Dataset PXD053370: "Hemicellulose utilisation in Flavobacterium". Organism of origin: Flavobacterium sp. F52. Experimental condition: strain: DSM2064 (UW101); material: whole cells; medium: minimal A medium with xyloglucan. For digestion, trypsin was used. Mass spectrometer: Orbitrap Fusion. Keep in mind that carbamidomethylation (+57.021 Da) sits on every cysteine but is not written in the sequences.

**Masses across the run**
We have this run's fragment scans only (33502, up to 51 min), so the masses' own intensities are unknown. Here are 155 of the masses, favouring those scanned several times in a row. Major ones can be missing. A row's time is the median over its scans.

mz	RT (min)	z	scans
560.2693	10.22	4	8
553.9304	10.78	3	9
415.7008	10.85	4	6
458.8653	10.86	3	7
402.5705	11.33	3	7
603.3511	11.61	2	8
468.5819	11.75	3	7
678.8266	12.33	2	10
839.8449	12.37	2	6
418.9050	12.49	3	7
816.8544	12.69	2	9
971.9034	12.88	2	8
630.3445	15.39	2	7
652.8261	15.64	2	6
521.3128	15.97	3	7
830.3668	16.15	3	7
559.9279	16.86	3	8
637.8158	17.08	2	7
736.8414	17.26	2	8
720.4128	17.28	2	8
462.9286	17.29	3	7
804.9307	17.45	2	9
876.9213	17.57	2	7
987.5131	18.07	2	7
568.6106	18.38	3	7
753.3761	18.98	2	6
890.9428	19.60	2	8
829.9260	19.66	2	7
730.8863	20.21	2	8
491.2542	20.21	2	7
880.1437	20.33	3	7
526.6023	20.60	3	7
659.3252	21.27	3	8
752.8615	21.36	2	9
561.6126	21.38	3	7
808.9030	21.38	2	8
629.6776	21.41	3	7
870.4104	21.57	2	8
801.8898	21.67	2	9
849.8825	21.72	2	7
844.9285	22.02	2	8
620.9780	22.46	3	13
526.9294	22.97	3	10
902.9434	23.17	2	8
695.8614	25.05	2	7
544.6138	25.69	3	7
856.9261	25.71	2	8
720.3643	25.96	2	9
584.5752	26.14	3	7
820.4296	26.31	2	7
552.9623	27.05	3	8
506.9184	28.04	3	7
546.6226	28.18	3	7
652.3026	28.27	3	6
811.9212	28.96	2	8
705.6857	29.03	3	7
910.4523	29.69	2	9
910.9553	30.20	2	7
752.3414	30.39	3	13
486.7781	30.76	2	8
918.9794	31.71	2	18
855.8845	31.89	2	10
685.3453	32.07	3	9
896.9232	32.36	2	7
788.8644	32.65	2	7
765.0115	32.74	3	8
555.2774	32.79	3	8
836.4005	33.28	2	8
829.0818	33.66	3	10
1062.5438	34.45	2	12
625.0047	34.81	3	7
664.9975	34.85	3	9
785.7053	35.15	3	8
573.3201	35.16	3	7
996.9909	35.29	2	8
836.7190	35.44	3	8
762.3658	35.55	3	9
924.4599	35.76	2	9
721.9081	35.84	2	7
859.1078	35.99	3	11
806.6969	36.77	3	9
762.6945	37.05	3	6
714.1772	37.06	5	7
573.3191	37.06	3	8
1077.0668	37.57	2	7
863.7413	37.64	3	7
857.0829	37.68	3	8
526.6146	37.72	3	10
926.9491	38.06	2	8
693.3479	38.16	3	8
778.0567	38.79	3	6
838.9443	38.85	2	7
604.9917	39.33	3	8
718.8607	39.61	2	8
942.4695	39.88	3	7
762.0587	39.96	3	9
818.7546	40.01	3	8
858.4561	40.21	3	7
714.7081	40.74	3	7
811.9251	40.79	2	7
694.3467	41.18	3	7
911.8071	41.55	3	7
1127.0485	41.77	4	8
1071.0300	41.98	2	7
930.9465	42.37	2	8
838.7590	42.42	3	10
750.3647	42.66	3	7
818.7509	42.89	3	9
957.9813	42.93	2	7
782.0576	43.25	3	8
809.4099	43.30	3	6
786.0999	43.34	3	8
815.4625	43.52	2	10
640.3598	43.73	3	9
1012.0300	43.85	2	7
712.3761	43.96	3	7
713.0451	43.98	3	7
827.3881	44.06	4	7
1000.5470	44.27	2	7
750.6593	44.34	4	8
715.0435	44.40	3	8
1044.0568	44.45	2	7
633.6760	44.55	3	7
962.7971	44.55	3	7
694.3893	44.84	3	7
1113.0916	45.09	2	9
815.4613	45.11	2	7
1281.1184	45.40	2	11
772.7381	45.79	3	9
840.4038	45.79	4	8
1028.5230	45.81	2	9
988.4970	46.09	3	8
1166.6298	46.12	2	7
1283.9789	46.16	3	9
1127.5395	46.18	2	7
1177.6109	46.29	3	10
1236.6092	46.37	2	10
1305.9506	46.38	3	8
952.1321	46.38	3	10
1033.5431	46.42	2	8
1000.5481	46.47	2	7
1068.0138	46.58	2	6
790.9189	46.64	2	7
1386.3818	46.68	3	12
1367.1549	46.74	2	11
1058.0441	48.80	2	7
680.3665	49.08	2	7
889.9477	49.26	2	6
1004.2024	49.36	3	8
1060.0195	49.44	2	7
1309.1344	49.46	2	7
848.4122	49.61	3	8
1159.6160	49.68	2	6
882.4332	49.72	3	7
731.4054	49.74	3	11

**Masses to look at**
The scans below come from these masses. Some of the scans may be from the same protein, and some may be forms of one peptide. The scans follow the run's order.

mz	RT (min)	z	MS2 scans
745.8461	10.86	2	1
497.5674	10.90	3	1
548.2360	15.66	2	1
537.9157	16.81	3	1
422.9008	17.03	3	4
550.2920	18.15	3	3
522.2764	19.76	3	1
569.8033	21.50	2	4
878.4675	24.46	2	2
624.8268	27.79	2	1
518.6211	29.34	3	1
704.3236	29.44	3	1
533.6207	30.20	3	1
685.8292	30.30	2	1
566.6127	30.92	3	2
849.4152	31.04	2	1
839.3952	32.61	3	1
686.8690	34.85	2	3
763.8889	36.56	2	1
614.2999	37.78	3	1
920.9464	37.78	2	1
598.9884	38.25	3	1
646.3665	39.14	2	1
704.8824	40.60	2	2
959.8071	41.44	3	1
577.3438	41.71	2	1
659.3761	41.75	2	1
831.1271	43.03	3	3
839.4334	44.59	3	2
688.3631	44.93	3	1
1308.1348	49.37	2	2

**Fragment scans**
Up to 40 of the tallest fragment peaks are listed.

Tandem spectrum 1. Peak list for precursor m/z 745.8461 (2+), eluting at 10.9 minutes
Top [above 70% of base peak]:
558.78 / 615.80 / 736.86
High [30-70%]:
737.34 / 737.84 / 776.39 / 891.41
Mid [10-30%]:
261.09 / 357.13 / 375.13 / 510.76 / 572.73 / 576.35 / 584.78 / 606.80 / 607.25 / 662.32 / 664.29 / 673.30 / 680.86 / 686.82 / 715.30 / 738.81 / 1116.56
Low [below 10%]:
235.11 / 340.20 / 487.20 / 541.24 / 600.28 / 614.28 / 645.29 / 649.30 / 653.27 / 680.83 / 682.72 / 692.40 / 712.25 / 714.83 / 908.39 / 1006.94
Assignment: MENPKN(deam)NNNSSLK
Estimated probability: 70%
Ions assigned: b2 261.09, internal NPK 340.20, b3-H2O 357.13, b3 375.13, y10²⁺ 558.78, b10²⁺ 572.73, b5 600.28, y11-H2O²⁺ 606.80, b11-H2O²⁺ 607.25, y11²⁺ 615.80, b12-NH3²⁺ 664.29, b6 715.30, parent-H2O²⁺ 736.86, parent-NH3²⁺ 737.34, parent-NH3²⁺ iso1 737.84, y7 776.39, y8 891.41, y10 1116.56

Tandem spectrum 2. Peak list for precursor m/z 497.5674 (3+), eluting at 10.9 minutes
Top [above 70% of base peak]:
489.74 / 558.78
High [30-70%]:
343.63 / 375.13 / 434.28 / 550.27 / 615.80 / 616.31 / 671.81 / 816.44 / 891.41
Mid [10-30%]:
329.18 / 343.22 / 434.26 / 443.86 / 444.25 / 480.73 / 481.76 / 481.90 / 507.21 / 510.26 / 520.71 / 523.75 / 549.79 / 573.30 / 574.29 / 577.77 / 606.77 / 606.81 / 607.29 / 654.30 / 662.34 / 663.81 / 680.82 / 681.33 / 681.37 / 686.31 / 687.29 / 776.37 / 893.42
Assignment: MENPKN(deam)NNNSSLK
Estimated probability: 70%
Other candidates: MENPKNN(deam)NNSSLK (confidence 25%)
The site of the modification is ambiguous.
Ions assigned for the first candidate: b3 375.13, y4 434.26, y9²⁺ 510.26, b9-NH3²⁺ 520.71, y10-H2O²⁺ 549.79, y10-NH3²⁺ 550.27, y10²⁺ 558.78, y11-H2O²⁺ 606.81, y11-NH3²⁺ 607.29, y11²⁺ 615.80, y6 662.34, y12-NH3²⁺ 671.81, y7 776.37, y8 891.41

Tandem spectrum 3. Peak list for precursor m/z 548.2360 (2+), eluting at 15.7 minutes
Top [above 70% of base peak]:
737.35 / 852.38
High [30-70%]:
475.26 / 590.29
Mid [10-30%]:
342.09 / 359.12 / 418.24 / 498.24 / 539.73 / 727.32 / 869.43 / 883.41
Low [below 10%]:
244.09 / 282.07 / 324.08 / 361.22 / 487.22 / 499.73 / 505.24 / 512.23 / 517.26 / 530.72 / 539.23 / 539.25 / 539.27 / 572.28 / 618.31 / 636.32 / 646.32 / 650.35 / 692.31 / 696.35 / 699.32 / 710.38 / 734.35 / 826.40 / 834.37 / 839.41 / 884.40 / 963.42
Assignment: DQDFDGGSVR
Estimated probability: 99%
From: Ferric enterobactin receptor (pfeA_1, A0AAC9GGN3, Flavobacterium anhuiense)
Ions assigned: b2 244.09, b3-NH3 342.09, b3 359.12, y3 361.22, y4 418.24, y5 475.26, parent-H2O²⁺ 539.23, parent-NH3²⁺ 539.73, y6-H2O 572.28, y6 590.29, y7 737.35, y8-H2O 834.37, y8 852.38, y9-NH3 963.42

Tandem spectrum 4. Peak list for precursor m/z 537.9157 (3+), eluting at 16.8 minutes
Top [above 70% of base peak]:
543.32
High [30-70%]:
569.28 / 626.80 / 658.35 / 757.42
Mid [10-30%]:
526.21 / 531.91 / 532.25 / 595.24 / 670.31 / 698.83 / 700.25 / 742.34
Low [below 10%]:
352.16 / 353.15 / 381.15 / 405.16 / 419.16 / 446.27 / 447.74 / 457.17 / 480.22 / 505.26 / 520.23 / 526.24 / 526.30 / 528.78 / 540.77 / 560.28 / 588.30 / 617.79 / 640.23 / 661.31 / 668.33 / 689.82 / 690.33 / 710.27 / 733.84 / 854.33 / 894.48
Assignment: QSGSDGADHVDPASLR
Estimated probability: 99%
From: Ferric enterobactin receptor (pfeA_1, A0AAC9GGN3, Flavobacterium anhuiense)
Ions assigned: internal DHV 352.16, b9-H2O²⁺ 419.16, y4 446.27, y8²⁺ 447.74, b5-H2O 457.17, y9²⁺ 505.26, b11-H2O²⁺ 526.21, y5-NH3 526.30, parent-H2O³⁺ 531.91, parent-NH3³⁺ 532.25, y10²⁺ 540.77, y5 543.32, y11-H2O²⁺ 560.28, y11²⁺ 569.28, y12-H2O²⁺ 617.79, y12²⁺ 626.80, y6 658.35, y13-H2O²⁺ 661.31, y13²⁺ 670.31, y14-H2O²⁺ 689.82, y14-H2O²⁺ iso1 690.33, y14²⁺ 698.83, b8-H2O 700.25, y15²⁺ 742.34, y7 757.42, y8 894.48

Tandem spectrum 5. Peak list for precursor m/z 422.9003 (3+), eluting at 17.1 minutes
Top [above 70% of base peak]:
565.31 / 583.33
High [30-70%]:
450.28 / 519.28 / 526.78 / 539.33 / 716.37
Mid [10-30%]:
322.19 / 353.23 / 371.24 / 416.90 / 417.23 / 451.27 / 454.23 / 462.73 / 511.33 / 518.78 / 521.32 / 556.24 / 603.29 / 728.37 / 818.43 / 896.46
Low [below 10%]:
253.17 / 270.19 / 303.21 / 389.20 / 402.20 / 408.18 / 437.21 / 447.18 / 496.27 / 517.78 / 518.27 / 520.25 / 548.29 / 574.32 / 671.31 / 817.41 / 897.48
Assignment: TLRPAYDFRK
Estimated probability: 99%
From: Ferric enterobactin receptor (pfeA_1, A0AAC9GGN3, Flavobacterium anhuiense)
Ions assigned: internal LR 270.19, y2 303.21, b3-H2O 353.23, b3 371.24, parent-H2O³⁺ 416.90, parent-NH3³⁺ 417.23, internal PAYD 447.18, y3 450.28, a5 511.33, y8-H2O²⁺ 517.78, y8-NH3²⁺ 518.27, b5-H2O 521.32, y8²⁺ 526.78, b5 539.33, y4-NH3 548.29, y4 565.31, y9-H2O²⁺ 574.32, y9²⁺ 583.33, y5 728.37, b7 817.41, y7 896.46

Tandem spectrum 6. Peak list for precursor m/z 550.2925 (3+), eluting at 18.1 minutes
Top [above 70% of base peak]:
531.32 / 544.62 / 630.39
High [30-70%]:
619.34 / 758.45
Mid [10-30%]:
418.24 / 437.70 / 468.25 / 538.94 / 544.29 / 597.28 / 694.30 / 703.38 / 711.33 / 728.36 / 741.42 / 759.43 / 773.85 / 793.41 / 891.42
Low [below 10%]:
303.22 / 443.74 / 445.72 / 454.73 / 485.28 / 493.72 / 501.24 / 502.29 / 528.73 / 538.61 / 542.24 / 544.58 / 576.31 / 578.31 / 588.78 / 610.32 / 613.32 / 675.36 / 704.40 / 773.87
Assignment: QDKIENYQVLDRK
Estimated probability: 99%
Ions assigned: y2 303.22, y3 418.24, b7-NH3²⁺ 437.70, b4-NH3 468.25, b4 485.28, b8-H2O²⁺ 501.24, y4 531.32, parent-H2O³⁺ 544.29, parent-NH3³⁺ 544.62, b5-NH3 597.28, y5 630.39, y11²⁺ 703.38, b6-NH3 711.33, b6 728.36, y6-NH3 741.42, y6 758.45, b7 891.42

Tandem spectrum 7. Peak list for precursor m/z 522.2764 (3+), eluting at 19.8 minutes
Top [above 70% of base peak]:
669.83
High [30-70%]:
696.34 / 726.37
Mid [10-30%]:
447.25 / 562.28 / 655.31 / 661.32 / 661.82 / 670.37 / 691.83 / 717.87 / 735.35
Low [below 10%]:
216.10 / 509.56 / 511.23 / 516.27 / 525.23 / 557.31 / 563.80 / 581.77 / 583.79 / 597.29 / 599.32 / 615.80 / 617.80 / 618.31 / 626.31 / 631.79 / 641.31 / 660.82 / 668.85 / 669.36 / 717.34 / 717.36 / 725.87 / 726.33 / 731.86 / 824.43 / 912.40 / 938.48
Assignment: ILSQNANKPFNYR
Estimated probability: 99%
Ions assigned: parent-H2O³⁺ 516.27, b10²⁺ 557.31, y9²⁺ 562.28, y10-NH3²⁺ 617.80, y10²⁺ 626.31, y11-H2O²⁺ 660.82, y11-NH3²⁺ 661.32, y11-NH3²⁺ iso1 661.82, y11²⁺ 669.83, y5 696.34, y12-H2O²⁺ 717.36, y12²⁺ 726.37, y6 824.43, y7 938.48

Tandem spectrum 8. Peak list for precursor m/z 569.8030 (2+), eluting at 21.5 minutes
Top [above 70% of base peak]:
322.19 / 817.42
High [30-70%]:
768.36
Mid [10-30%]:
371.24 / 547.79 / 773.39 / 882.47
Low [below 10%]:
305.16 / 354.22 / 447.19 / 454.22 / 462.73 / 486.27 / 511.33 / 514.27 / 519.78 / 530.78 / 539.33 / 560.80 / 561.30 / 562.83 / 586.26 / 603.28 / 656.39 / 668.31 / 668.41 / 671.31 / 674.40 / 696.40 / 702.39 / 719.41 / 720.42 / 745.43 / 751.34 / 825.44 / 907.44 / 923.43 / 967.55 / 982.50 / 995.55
Compared with scan 5, the neutral mass is about 128.09 Da lighter. Recurring here: that scan's b3, b5 and b7. Moved by the same mass, divided by the ion's charge: that scan's y3 to 322.19 (y2 here), y7 to 768.36 (y6 here), y8²⁺ to 462.73 (y7²⁺ here).
Assignment: TLRPAYDFR
Estimated probability: 99%
From: Ferric enterobactin receptor (pfeA_1, A0AAC9GGN3, Flavobacterium anhuiense)
Ions assigned: y2-NH3 305.16, y2 322.19, b3-NH3 354.22, b3 371.24, internal PAYD 447.19, y7-NH3²⁺ 454.22, y7²⁺ 462.73, a5 511.33, b5 539.33, parent-H2O²⁺ 560.80, parent-NH3²⁺ 561.30, y5 671.31, a6 674.40, b6 702.39, y6-NH3 751.34, y6 768.36, b7 817.42, y7-NH3 907.44

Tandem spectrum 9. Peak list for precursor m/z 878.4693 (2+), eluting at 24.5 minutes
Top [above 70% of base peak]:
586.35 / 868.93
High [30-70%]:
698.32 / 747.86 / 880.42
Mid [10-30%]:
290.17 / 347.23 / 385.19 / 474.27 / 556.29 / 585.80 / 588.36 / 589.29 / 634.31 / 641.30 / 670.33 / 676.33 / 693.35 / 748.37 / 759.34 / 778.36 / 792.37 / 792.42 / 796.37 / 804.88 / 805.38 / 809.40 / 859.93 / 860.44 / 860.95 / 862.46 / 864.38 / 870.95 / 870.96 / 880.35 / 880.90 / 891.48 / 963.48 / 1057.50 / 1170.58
Assignment: GRGNTGTDLNAIPAASIK
Estimated probability: 90%
From: Ferric enterobactin receptor (pfeA_1, A0AAC9GGN3, Flavobacterium anhuiense)
Ions assigned: y3 347.23, b4 385.19, b12²⁺ 585.80, y6 586.35, b13²⁺ 634.31, b8 759.34, b11 1057.50, b12 1170.58
Likely interfering peptide: HTIFGHVVSGMDNVNK/2 at m/z 877.93, with y4 474.27, b5 556.29, y5 589.29, b6 693.35, b7 792.42, y8 864.38, b8 891.48

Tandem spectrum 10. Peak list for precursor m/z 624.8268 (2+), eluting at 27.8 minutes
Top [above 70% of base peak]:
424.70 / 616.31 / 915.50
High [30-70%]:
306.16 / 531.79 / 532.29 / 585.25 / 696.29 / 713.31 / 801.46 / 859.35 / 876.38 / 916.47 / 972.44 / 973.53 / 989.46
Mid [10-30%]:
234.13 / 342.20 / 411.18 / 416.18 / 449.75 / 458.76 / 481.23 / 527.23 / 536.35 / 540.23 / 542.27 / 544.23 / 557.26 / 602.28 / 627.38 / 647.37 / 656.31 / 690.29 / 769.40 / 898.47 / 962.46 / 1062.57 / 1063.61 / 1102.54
Assignment: WFNHQYLIK
Estimated probability: 99%
Ions assigned: a2 306.16, internal FNHQ 527.23, y8²⁺ 531.79, y8²⁺ iso1 532.29, y4 536.35, internal HQYL 542.27, a4 557.26, b4 585.25, parent-NH3²⁺ 616.31, y5-NH3 647.37, b5-NH3 696.29, b5 713.31, y6 801.46, b6-NH3 859.35, b6 876.38, y7-NH3 898.47, y7 915.50, b7-NH3 972.44, b7 989.46, y8 1062.57, b8 1102.54

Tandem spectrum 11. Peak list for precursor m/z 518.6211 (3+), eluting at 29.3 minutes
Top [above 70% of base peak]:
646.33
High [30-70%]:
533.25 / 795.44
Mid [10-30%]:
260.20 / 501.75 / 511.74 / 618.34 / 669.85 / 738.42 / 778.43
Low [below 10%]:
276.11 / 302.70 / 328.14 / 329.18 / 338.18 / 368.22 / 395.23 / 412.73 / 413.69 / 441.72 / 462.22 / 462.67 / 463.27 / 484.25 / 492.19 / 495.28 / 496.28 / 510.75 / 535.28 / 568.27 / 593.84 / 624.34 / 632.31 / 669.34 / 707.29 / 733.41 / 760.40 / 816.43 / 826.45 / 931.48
Assignment: NRDFLLGNLNHIK
Estimated probability: 90%
From: Phosphoenolpyruvate synthase (ppsA, A0AAC9CYM2, Flavobacterium anhuiense)
Ions assigned: y2 260.20, b4 533.25, a5 618.34, b5 646.33, y6 738.42, y7 795.44, b7 816.43

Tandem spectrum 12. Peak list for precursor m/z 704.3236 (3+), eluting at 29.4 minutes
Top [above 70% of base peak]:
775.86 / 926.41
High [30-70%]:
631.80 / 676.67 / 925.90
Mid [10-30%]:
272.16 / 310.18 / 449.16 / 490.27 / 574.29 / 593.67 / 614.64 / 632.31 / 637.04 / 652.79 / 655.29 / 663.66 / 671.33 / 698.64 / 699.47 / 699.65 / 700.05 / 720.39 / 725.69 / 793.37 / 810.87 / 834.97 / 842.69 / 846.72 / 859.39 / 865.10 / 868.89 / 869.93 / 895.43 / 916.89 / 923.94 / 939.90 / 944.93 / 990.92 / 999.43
Assignment: IFDDAGTEN(deam)QDTTAHSFLK
Estimated probability: 45%
Other candidates: IFDDAGTENQ(deam)DTTAHSFLK (confidence 5%)
The site of the modification is ambiguous.
From: Uracil phosphoribosyltransferase (BB050_01568, A0A1G5BYE0, Flavobacterium anhuiense), if the peptide is right
Ions assigned for the first candidate: internal FDDA 449.16, y10²⁺ 574.29, y11²⁺ 631.80, parent-NH3³⁺ 698.64, y15²⁺ 810.87, y16-H2O²⁺ 859.39, y17-H2O²⁺ 916.89, y17²⁺ 925.90, b17²⁺ 926.41, y18-NH3²⁺ 990.92, y18²⁺ 999.43

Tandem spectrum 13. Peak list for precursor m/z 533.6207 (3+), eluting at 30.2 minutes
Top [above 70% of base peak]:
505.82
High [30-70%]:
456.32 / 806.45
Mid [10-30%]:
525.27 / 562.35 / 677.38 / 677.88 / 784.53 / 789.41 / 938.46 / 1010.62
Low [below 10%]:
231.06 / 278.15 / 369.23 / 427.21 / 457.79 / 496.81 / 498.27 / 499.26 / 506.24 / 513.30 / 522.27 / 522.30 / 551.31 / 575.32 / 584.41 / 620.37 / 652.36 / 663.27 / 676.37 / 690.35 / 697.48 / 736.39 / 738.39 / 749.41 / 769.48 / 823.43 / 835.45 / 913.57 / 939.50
Assignment: unknown
Several fragments fit a peptide of similar m/z: NMNDLPESLKPIVK/3 at m/z 533.29, with y4 456.32, y5 584.41, y7 784.53, y8 913.57, y9 1010.62

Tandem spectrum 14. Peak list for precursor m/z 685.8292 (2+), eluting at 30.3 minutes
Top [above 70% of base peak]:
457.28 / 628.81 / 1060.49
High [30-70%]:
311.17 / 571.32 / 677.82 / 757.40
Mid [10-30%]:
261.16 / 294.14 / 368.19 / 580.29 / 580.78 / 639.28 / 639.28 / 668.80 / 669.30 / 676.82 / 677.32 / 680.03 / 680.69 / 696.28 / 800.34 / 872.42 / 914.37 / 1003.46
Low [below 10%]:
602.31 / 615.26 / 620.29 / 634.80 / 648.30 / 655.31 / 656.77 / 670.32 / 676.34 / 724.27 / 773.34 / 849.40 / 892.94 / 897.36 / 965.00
Assignment: NPVGMDWNPVNK
Estimated probability: 99%
From: Glucose/arabinose dehydrogenase, beta-propeller fold (SAMN02927916_3545, A0ABY0M3I4, Flavobacterium anhuiense)
Ions assigned: y2 261.16, b3-NH3 294.14, b3 311.17, b4 368.19, y4 457.28, y5 571.32, y11-NH3²⁺ 620.29, y11²⁺ 628.81, parent-H2O²⁺ 676.82, parent-NH3²⁺ 677.32, parent-NH3²⁺ iso1 677.82, y6 757.40, b7 800.34, y7 872.42, b8-NH3 897.36, b8 914.37, y8 1003.46, y9 1060.49

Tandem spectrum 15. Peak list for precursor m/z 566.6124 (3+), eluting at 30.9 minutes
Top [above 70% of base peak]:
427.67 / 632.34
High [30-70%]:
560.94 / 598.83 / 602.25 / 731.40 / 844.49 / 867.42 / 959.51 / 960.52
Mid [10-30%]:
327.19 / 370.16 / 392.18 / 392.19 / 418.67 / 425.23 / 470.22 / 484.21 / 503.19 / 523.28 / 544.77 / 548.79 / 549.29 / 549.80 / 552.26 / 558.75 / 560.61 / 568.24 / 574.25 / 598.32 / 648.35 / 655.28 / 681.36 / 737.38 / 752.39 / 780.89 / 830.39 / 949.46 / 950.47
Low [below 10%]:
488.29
Assignment: HSYDVHDLVNETLR
Estimated probability: 99%
Ions assigned: b6²⁺ 370.16, b7-H2O²⁺ 418.67, b7²⁺ 427.67, b8²⁺ 484.21, b4 503.19, y9²⁺ 548.79, y9²⁺ iso1 549.29, parent-H2O³⁺ 560.61, parent-NH3³⁺ 560.94, y10²⁺ 598.32, y10²⁺ iso1 598.83, b5 602.25, y5 632.34, b11²⁺ 655.28, y6 731.40, y12²⁺ 737.38, y13²⁺ 780.89, y7 844.49, y8 959.51, y8 iso1 960.52

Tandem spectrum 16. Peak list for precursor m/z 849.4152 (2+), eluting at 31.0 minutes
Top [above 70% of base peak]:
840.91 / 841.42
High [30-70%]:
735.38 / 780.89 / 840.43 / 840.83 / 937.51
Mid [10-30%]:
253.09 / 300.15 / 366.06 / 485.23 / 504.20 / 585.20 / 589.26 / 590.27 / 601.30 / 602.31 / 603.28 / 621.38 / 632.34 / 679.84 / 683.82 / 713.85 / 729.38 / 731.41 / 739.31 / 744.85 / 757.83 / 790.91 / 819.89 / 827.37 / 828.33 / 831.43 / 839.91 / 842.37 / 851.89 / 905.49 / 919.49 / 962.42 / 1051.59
Same neutral mass as scan 15, at another charge and at about the same time. Recurring here: that scan's y5, y6 and y13²⁺.
Assignment: HSYDVHDLVNETLR
Estimated probability: 90%
Ions assigned: y5 632.34, y6 731.41, b6 739.31, y13²⁺ 780.89, parent-NH3²⁺ 840.91, parent-NH3²⁺ iso1 841.42

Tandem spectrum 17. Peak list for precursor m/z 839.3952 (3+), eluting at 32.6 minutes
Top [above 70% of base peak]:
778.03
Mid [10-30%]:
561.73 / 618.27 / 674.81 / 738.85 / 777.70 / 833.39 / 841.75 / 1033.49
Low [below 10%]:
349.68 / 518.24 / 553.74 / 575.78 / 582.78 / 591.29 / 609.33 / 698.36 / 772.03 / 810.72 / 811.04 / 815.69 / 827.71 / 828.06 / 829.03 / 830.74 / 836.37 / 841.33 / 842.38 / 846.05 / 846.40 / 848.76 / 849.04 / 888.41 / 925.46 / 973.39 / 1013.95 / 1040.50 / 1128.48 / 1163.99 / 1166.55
Assignment: SPHEFDAGGHSLLQN(deam)TTNFDISK
Estimated probability: 50%
Other candidates: SPHEFDAGGHSLLQNTTN(deam)FDISK (confidence 35%)
The site of the modification is ambiguous.
From: Ferric enterobactin receptor (pfeA_1, A0AAC9GGN3, Flavobacterium anhuiense)
Ions assigned for the first candidate: b11²⁺ 561.73, y10-H2O²⁺ 575.78, y5 609.33, b12²⁺ 618.27, b13²⁺ 674.81, b14²⁺ 738.85, y21³⁺ 778.03, parent-H2O³⁺ 833.39, b8 841.33, b17-H2O²⁺ 888.41, y8 925.46, y19²⁺ 1033.49, y9 1040.50, y21²⁺ 1166.55

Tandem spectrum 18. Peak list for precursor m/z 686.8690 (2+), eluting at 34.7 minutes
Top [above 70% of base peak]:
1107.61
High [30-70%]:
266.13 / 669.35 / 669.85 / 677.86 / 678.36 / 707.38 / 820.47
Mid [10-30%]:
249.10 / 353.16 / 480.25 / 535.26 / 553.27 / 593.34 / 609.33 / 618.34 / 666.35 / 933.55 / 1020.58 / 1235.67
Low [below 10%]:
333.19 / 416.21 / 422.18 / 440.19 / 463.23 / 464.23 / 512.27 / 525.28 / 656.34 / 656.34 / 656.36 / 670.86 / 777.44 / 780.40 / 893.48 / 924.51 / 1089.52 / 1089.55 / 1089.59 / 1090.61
Assignment: HQSSLINLFGTR
Estimated probability: 99%
From: Ferric enterobactin receptor (pfeA_1, A0AAC9GGN3, Flavobacterium anhuiense)
Ions assigned: b2-NH3 249.10, b2 266.13, y3 333.19, b3 353.16, internal QSSL 416.21, b4-H2O 422.18, b4 440.19, y4-NH3 463.23, y4 480.25, b9-NH3²⁺ 512.27, b5-H2O 535.26, b5 553.27, y5 593.34, y11-H2O²⁺ 609.33, y11²⁺ 618.34, b6 666.35, parent-H2O²⁺ 677.86, parent-NH3²⁺ 678.36, y6 707.38, b7 780.40, y7 820.47, b8 893.48, y8 933.55, y9 1020.58, y10-H2O 1089.59, y10 1107.61, y11 1235.67

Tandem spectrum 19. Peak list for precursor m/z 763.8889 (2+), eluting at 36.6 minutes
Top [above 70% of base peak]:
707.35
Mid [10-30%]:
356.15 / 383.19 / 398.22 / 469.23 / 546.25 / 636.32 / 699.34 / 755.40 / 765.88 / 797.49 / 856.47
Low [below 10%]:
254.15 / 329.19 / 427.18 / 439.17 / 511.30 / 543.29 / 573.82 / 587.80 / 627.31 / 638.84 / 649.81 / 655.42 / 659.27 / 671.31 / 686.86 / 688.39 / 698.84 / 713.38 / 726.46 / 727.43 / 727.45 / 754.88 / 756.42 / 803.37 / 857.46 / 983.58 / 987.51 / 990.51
Assignment: IPEEAMTMILHGGK
Estimated probability: 90%
Ions assigned: internal PEE 356.15, y4 398.22, internal PEEA 427.18, b4 469.23, y5 511.30, y12-H2O²⁺ 649.81, internal PEEAMT 659.27, b6 671.31, y13-NH3²⁺ 698.84, y13-NH3²⁺ iso1 699.34, y13²⁺ 707.35, parent-H2O²⁺ 754.88, y8 856.47, y9 987.51

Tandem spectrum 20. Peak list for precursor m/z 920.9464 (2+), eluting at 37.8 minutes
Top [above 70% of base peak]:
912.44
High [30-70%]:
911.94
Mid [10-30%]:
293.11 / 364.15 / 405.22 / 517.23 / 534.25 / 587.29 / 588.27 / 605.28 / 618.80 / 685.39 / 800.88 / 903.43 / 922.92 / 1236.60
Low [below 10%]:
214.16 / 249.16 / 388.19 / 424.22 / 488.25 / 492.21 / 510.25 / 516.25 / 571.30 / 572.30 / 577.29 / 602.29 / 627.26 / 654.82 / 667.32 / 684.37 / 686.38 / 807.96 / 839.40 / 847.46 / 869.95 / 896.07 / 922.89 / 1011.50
Assignment: QIYEAPEYYLWTHK
Estimated probability: 90%
Ions assigned: a2 214.16, internal YE 293.11, internal YEA 364.15, b3-NH3 388.19, b3 405.22, b4-H2O 516.25, b4-NH3 517.23, b4 534.25, y4 571.30, b5-H2O 587.29, b5-NH3 588.27, b5 605.28, y9²⁺ 618.80, y5 684.37, b13-NH3²⁺ 839.40, y6 847.46, parent-H2O²⁺ 911.94, parent-NH3²⁺ 912.44, y9 1236.60

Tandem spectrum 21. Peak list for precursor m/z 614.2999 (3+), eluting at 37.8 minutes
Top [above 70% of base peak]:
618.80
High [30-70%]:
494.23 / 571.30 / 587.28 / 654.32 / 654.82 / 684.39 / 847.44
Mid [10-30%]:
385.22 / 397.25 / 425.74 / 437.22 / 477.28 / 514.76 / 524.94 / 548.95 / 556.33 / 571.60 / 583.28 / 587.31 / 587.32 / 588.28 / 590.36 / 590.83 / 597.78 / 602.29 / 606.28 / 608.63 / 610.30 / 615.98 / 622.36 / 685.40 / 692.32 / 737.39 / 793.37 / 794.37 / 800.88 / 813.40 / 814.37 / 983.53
Same neutral mass as scan 20, in a different charge state and at about the same time. Shared peaks include that scan's y4, y5, y6 and y9²⁺.
Assignment: QIYEAPEYYLWTHK
Estimated probability: 90%
Ions assigned: y3 385.22, y4 571.30, b5-H2O 587.28, parent-NH3³⁺ 608.63, y9²⁺ 618.80, y10²⁺ 654.32, y10²⁺ iso1 654.82, y5 684.39, y6 847.44

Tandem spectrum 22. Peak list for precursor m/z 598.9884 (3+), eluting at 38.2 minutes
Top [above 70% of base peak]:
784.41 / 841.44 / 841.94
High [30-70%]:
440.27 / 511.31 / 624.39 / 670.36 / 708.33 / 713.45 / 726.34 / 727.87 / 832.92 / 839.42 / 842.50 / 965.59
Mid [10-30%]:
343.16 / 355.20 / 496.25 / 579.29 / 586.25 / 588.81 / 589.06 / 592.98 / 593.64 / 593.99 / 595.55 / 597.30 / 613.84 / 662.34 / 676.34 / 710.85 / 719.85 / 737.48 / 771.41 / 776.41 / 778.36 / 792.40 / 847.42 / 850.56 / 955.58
Assignment: INLDNEMDLILAHKR
Estimated probability: 99%
From: histidine kinase (cph1_4, A0AAC9GJP6, Flavobacterium anhuiense)
Ions assigned: internal NLD 343.16, y3 440.27, y4 511.31, parent-H2O³⁺ 592.98, y5 624.39, y11²⁺ 670.36, y12²⁺ 727.87, y6 737.48, y13²⁺ 784.41, y14-NH3²⁺ 832.92, y14²⁺ 841.44, y14²⁺ iso1 841.94, y7 850.56, y8 965.59

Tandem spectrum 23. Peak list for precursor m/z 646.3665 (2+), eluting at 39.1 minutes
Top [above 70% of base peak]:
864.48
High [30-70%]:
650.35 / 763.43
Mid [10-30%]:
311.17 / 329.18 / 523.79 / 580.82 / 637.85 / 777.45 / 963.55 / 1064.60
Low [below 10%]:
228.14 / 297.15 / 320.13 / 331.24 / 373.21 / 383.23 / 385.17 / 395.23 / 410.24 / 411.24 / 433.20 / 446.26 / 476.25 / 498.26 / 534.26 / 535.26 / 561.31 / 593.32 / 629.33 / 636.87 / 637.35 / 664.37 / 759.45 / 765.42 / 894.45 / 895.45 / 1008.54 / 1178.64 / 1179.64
Assignment: INTVTLGFDLAK
Estimated probability: 99%
Ions assigned: b2 228.14, b3-H2O 311.17, internal GFD 320.13, b3 329.18, y3 331.24, y7-H2O²⁺ 373.21, b4-H2O 410.24, y4 446.26, y10-H2O²⁺ 523.79, y11-H2O²⁺ 580.82, y5 593.32, parent-H2O²⁺ 637.35, parent-NH3²⁺ 637.85, y6 650.35, y7 763.43, y8 864.48, y9 963.55, y10 1064.60, y11 1178.64, y11 iso1 1179.64

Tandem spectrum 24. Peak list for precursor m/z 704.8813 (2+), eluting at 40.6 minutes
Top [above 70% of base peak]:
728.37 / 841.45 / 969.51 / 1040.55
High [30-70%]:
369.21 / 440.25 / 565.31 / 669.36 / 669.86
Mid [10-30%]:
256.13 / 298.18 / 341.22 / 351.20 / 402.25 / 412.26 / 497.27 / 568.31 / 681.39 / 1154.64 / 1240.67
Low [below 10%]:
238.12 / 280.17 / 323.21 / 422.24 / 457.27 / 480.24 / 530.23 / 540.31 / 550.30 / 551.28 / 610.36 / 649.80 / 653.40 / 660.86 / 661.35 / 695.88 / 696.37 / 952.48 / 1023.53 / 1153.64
Assignment: APSLAQIYYNLR
Estimated probability: 99%
From: Ferric enterobactin receptor (pfeA_1, A0AAC9GGN3, Flavobacterium anhuiense)
Ions assigned: b3-H2O 238.12, b3 256.13, internal PSL-H2O 280.17, internal PSL 298.18, a4 341.22, b4-H2O 351.20, b4 369.21, y3 402.25, a5 412.26, b5-H2O 422.24, b5 440.25, internal PSLAQ 497.27, a6 540.31, b6-H2O 550.30, b6-NH3 551.28, y4 565.31, b6 568.31, internal PSLAQI 610.36, a7 653.40, y11²⁺ 669.36, y11²⁺ iso1 669.86, b7 681.39, parent-H2O²⁺ 695.88, parent-NH3²⁺ 696.37, y5 728.37, y6 841.45, y7-NH3 952.48, y7 969.51, y8-NH3 1023.53, y8 1040.55, y9 1153.64, y9 iso1 1154.64, y10 1240.67

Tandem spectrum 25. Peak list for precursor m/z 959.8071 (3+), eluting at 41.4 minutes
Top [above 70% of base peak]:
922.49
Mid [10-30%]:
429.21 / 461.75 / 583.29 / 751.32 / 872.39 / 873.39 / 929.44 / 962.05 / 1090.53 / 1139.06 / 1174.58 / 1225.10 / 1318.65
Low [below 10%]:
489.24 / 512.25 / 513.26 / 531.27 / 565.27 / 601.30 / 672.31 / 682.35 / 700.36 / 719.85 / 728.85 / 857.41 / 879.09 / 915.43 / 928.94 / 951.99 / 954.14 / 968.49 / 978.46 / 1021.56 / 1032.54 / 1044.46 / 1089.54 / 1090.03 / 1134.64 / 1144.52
Assignment: ELWTAVNERDELGDDLVPDYITSVK
Estimated probability: 90%
From: Glucose/arabinose dehydrogenase, beta-propeller fold (SAMN02927916_3545, A0ABY0M3I4, Flavobacterium anhuiense)
Ions assigned: b3 429.21, y8²⁺ 461.75, b4-H2O 512.25, b5-H2O 583.29, b5 601.30, b11²⁺ 672.31, b6-H2O 682.35, b6 700.36, b12-H2O²⁺ 719.85, b12²⁺ 728.85, b15²⁺ 872.39, y23³⁺ 879.09, y8 922.49, b16²⁺ 928.94, b16²⁺ iso1 929.44, parent-NH3³⁺ 954.14, b17²⁺ 978.46, y9 1021.56, y19²⁺ 1089.54, y10 1134.64, y20²⁺ 1139.06, y21²⁺ 1174.58, y22²⁺ 1225.10

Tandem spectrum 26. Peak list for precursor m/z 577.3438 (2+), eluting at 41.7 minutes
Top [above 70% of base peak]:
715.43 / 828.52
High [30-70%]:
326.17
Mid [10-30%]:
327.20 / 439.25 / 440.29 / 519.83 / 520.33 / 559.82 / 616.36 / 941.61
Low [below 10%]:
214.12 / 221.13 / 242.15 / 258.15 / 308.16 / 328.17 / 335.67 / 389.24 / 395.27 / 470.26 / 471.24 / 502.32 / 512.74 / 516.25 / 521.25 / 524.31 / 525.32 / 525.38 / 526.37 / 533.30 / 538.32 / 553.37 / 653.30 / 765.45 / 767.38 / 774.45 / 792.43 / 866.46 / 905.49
Assignment: DPLLVNLIEK
Estimated probability: 99%
Ions assigned: internal VN 214.12, y2-H2O 258.15, b3-H2O 308.16, b3 326.17, internal LVN 327.20, y3 389.24, b4 439.25, internal LLVN 440.29, internal NLIE 470.26, y4 502.32, y9²⁺ 519.83, y9²⁺ iso1 520.33, b5 538.32, y5 616.36, y6 715.43, b7 765.45, y7 828.52, y8 941.61

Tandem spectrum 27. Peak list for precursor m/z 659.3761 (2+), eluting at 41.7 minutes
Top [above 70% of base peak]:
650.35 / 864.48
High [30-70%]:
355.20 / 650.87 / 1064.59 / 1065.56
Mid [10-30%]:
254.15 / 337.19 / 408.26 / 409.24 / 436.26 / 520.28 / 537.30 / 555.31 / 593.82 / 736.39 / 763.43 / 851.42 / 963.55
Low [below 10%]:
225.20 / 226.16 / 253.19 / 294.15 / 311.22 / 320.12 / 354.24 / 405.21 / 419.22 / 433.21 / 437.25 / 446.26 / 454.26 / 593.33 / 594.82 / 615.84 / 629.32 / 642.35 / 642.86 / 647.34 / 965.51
Relative to scan 23, the neutral mass is about 26.02 Da heavier. The peaks in common include scan 23's y4, y5, y6, y7, y8, y9 and y10. Moved by the same mass: scan 23's b2 to 254.15, b3 to 355.20.
Assignment: (+26)-INTVTLGFDLAK
Estimated probability: 85%
Ions assigned: a2 226.16, b2 254.15, b3-H2O 337.19, b3 355.20, internal LGFD 433.21, b4-H2O 436.26, b4-NH3 437.25, y4 446.26, b4 454.26, b5-H2O 537.30, b5 555.31, y5 593.33, y6 650.35, parent-NH3²⁺ 650.87, y7 763.43, y8 864.48, y9 963.55, y10 1064.59

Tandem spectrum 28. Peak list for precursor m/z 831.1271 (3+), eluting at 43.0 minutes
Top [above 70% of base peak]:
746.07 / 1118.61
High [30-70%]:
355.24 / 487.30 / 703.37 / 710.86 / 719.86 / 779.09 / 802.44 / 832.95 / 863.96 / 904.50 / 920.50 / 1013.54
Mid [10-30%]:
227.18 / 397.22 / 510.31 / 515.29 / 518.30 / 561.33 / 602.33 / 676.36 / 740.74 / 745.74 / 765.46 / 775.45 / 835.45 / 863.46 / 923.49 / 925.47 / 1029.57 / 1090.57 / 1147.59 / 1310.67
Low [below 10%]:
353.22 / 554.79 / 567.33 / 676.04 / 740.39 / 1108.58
Assignment: GVVPIWLGGDALGGAVNIVTN(deam)SKPR
Estimated probability: 90%
Ions assigned: b4 353.22, internal PIW 397.22, y4 487.30, internal PIWL 510.31, y9²⁺ 515.29, internal PIWLG 567.33, y5 602.33, y6 703.37, y22³⁺ 746.07, b7 765.46, y23³⁺ 779.09, y7 802.44, y17²⁺ 835.45, y18²⁺ 863.96, y19²⁺ 920.50, y20²⁺ 1013.54, y9 1029.57, y22²⁺ 1118.61

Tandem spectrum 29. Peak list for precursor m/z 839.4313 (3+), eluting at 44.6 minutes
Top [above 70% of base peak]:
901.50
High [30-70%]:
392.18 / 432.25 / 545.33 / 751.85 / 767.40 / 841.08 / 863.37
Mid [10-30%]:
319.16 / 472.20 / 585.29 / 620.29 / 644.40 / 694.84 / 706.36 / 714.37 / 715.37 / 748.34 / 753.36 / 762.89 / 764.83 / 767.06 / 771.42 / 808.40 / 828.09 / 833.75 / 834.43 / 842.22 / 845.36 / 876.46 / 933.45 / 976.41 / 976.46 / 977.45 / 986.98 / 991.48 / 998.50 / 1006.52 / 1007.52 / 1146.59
Assignment: unassigned

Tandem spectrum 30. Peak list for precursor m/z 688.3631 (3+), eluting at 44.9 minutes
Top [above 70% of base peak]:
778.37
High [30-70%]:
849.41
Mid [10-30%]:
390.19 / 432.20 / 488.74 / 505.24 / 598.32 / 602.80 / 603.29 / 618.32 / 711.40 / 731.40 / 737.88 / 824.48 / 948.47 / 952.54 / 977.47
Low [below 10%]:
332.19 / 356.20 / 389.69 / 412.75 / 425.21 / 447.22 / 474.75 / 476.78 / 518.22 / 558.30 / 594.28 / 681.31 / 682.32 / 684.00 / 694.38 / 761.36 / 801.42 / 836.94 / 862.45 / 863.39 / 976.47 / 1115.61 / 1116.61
Assignment: IEINQLLQYVAPSFN(deam)ANK
Estimated probability: 85%
Other candidates: IEINQLLQYVAPSFNAN(deam)K (confidence 10%)
The site of the modification is ambiguous.
From: Ferric enterobactin receptor (pfeA_1, A0AAC9GGN3, Flavobacterium anhuiense)
Ions assigned for the first candidate: y3 332.19, y7²⁺ 389.69, y8²⁺ 425.21, y4 447.22, y9²⁺ 474.75, internal PSFN(deam)A 518.22, y5 594.28, b5 598.32, y6 681.31, b6-NH3 694.38, b6 711.40, y7 778.37, b7 824.48, y8 849.41, y9 948.47, b8 952.54, b9 1115.61

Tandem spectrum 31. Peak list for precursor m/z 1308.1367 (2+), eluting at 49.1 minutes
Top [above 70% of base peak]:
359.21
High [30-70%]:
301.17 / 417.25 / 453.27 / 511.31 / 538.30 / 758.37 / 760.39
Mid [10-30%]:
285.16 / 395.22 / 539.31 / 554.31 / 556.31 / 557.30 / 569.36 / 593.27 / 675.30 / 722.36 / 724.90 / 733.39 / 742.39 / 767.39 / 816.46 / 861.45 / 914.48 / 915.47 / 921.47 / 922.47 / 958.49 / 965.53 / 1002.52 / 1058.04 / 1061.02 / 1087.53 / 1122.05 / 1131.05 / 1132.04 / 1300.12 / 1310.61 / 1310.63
Assignment: AVNASLGFTASFGDFTATVDGYYIK
Estimated probability: 90%
From: Ferric enterobactin receptor (pfeA_1, A0AAC9GGN3, Flavobacterium anhuiense)
Ions assigned: b3 285.16, b6-H2O 538.30, b6 556.31, b8-H2O 742.39, y6 758.37, b8 760.39, b9 861.45, b10-H2O 914.48, b10-NH3 915.47, y8 958.49, y21-NH3²⁺ 1122.05

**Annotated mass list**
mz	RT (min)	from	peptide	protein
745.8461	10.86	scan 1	MENPKN(deam)NNNSSLK (uncertain)	-
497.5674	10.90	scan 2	MENPKN(deam)NNNSSLK (site uncertain)	-
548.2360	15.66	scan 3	DQDFDGGSVR	Ferric enterobactin receptor (A0AAC9GGN3)
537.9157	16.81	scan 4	QSGSDGADHVDPASLR	Ferric enterobactin receptor (A0AAC9GGN3)
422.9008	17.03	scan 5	TLRPAYDFRK	Ferric enterobactin receptor (A0AAC9GGN3)
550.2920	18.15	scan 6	QDKIENYQVLDRK	-
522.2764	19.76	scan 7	ILSQNANKPFNYR	-
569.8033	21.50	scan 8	TLRPAYDFR	Ferric enterobactin receptor (A0AAC9GGN3)
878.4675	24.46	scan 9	GRGNTGTDLNAIPAASIK	Ferric enterobactin receptor (A0AAC9GGN3)
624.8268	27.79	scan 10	WFNHQYLIK	-
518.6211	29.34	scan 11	NRDFLLGNLNHIK	ppsA
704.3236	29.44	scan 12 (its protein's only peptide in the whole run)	IFDDAGTEN(deam)QDTTAHSFLK (only a guess)	Uracil phosphoribosyltransferase (A0A1G5BYE0), if the peptide is right (rests on one peptide)
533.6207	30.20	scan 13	no label	-
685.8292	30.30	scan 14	NPVGMDWNPVNK	Glucose/arabinose dehydrogenase, beta-propeller fold (A0ABY0M3I4)
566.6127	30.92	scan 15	HSYDVHDLVNETLR	-
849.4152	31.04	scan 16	HSYDVHDLVNETLR	-
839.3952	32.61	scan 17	SPHEFDAGGHSLLQN(deam)TTNFDISK (site uncertain)	Ferric enterobactin receptor (A0AAC9GGN3)
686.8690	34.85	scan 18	HQSSLINLFGTR	Ferric enterobactin receptor (A0AAC9GGN3)
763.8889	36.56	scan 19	IPEEAMTMILHGGK	-
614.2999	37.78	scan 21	QIYEAPEYYLWTHK	-
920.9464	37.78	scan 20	QIYEAPEYYLWTHK	-
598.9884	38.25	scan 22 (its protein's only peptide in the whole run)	INLDNEMDLILAHKR	histidine kinase (A0AAC9GJP6) (rests on one peptide)
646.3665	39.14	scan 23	INTVTLGFDLAK	-
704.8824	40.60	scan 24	APSLAQIYYNLR	Ferric enterobactin receptor (A0AAC9GGN3)
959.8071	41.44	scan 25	ELWTAVNERDELGDDLVPDYITSVK	Glucose/arabinose dehydrogenase, beta-propeller fold (A0ABY0M3I4)
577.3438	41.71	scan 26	DPLLVNLIEK	-
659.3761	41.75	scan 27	(+26)-INTVTLGFDLAK	-
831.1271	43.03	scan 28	GVVPIWLGGDALGGAVNIVTN(deam)SKPR	-
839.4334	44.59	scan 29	no label	-
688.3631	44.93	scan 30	IEINQLLQYVAPSFN(deam)ANK (site uncertain)	Ferric enterobactin receptor (A0AAC9GGN3)
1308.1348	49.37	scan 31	AVNASLGFTASFGDFTATVDGYYIK	Ferric enterobactin receptor (A0AAC9GGN3)

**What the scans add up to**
- Scans 3, 4, 5, 8, 9, 17, 18, 24, 30 and 31: 10 peptides of Ferric enterobactin receptor (pfeA_1, A0AAC9GGN3, Flavobacterium anhuiense). These scans cover residues 175-208, 225-254, 328-337, 365-374, 487-509, 650-661 and 696-720 of its 918 residues.
- Scans 14 and 25: 2 peptides of Glucose/arabinose dehydrogenase, beta-propeller fold (SAMN02927916_3545, A0ABY0M3I4, Flavobacterium anhuiense). These scans cover residues 245-281 of its 423 residues.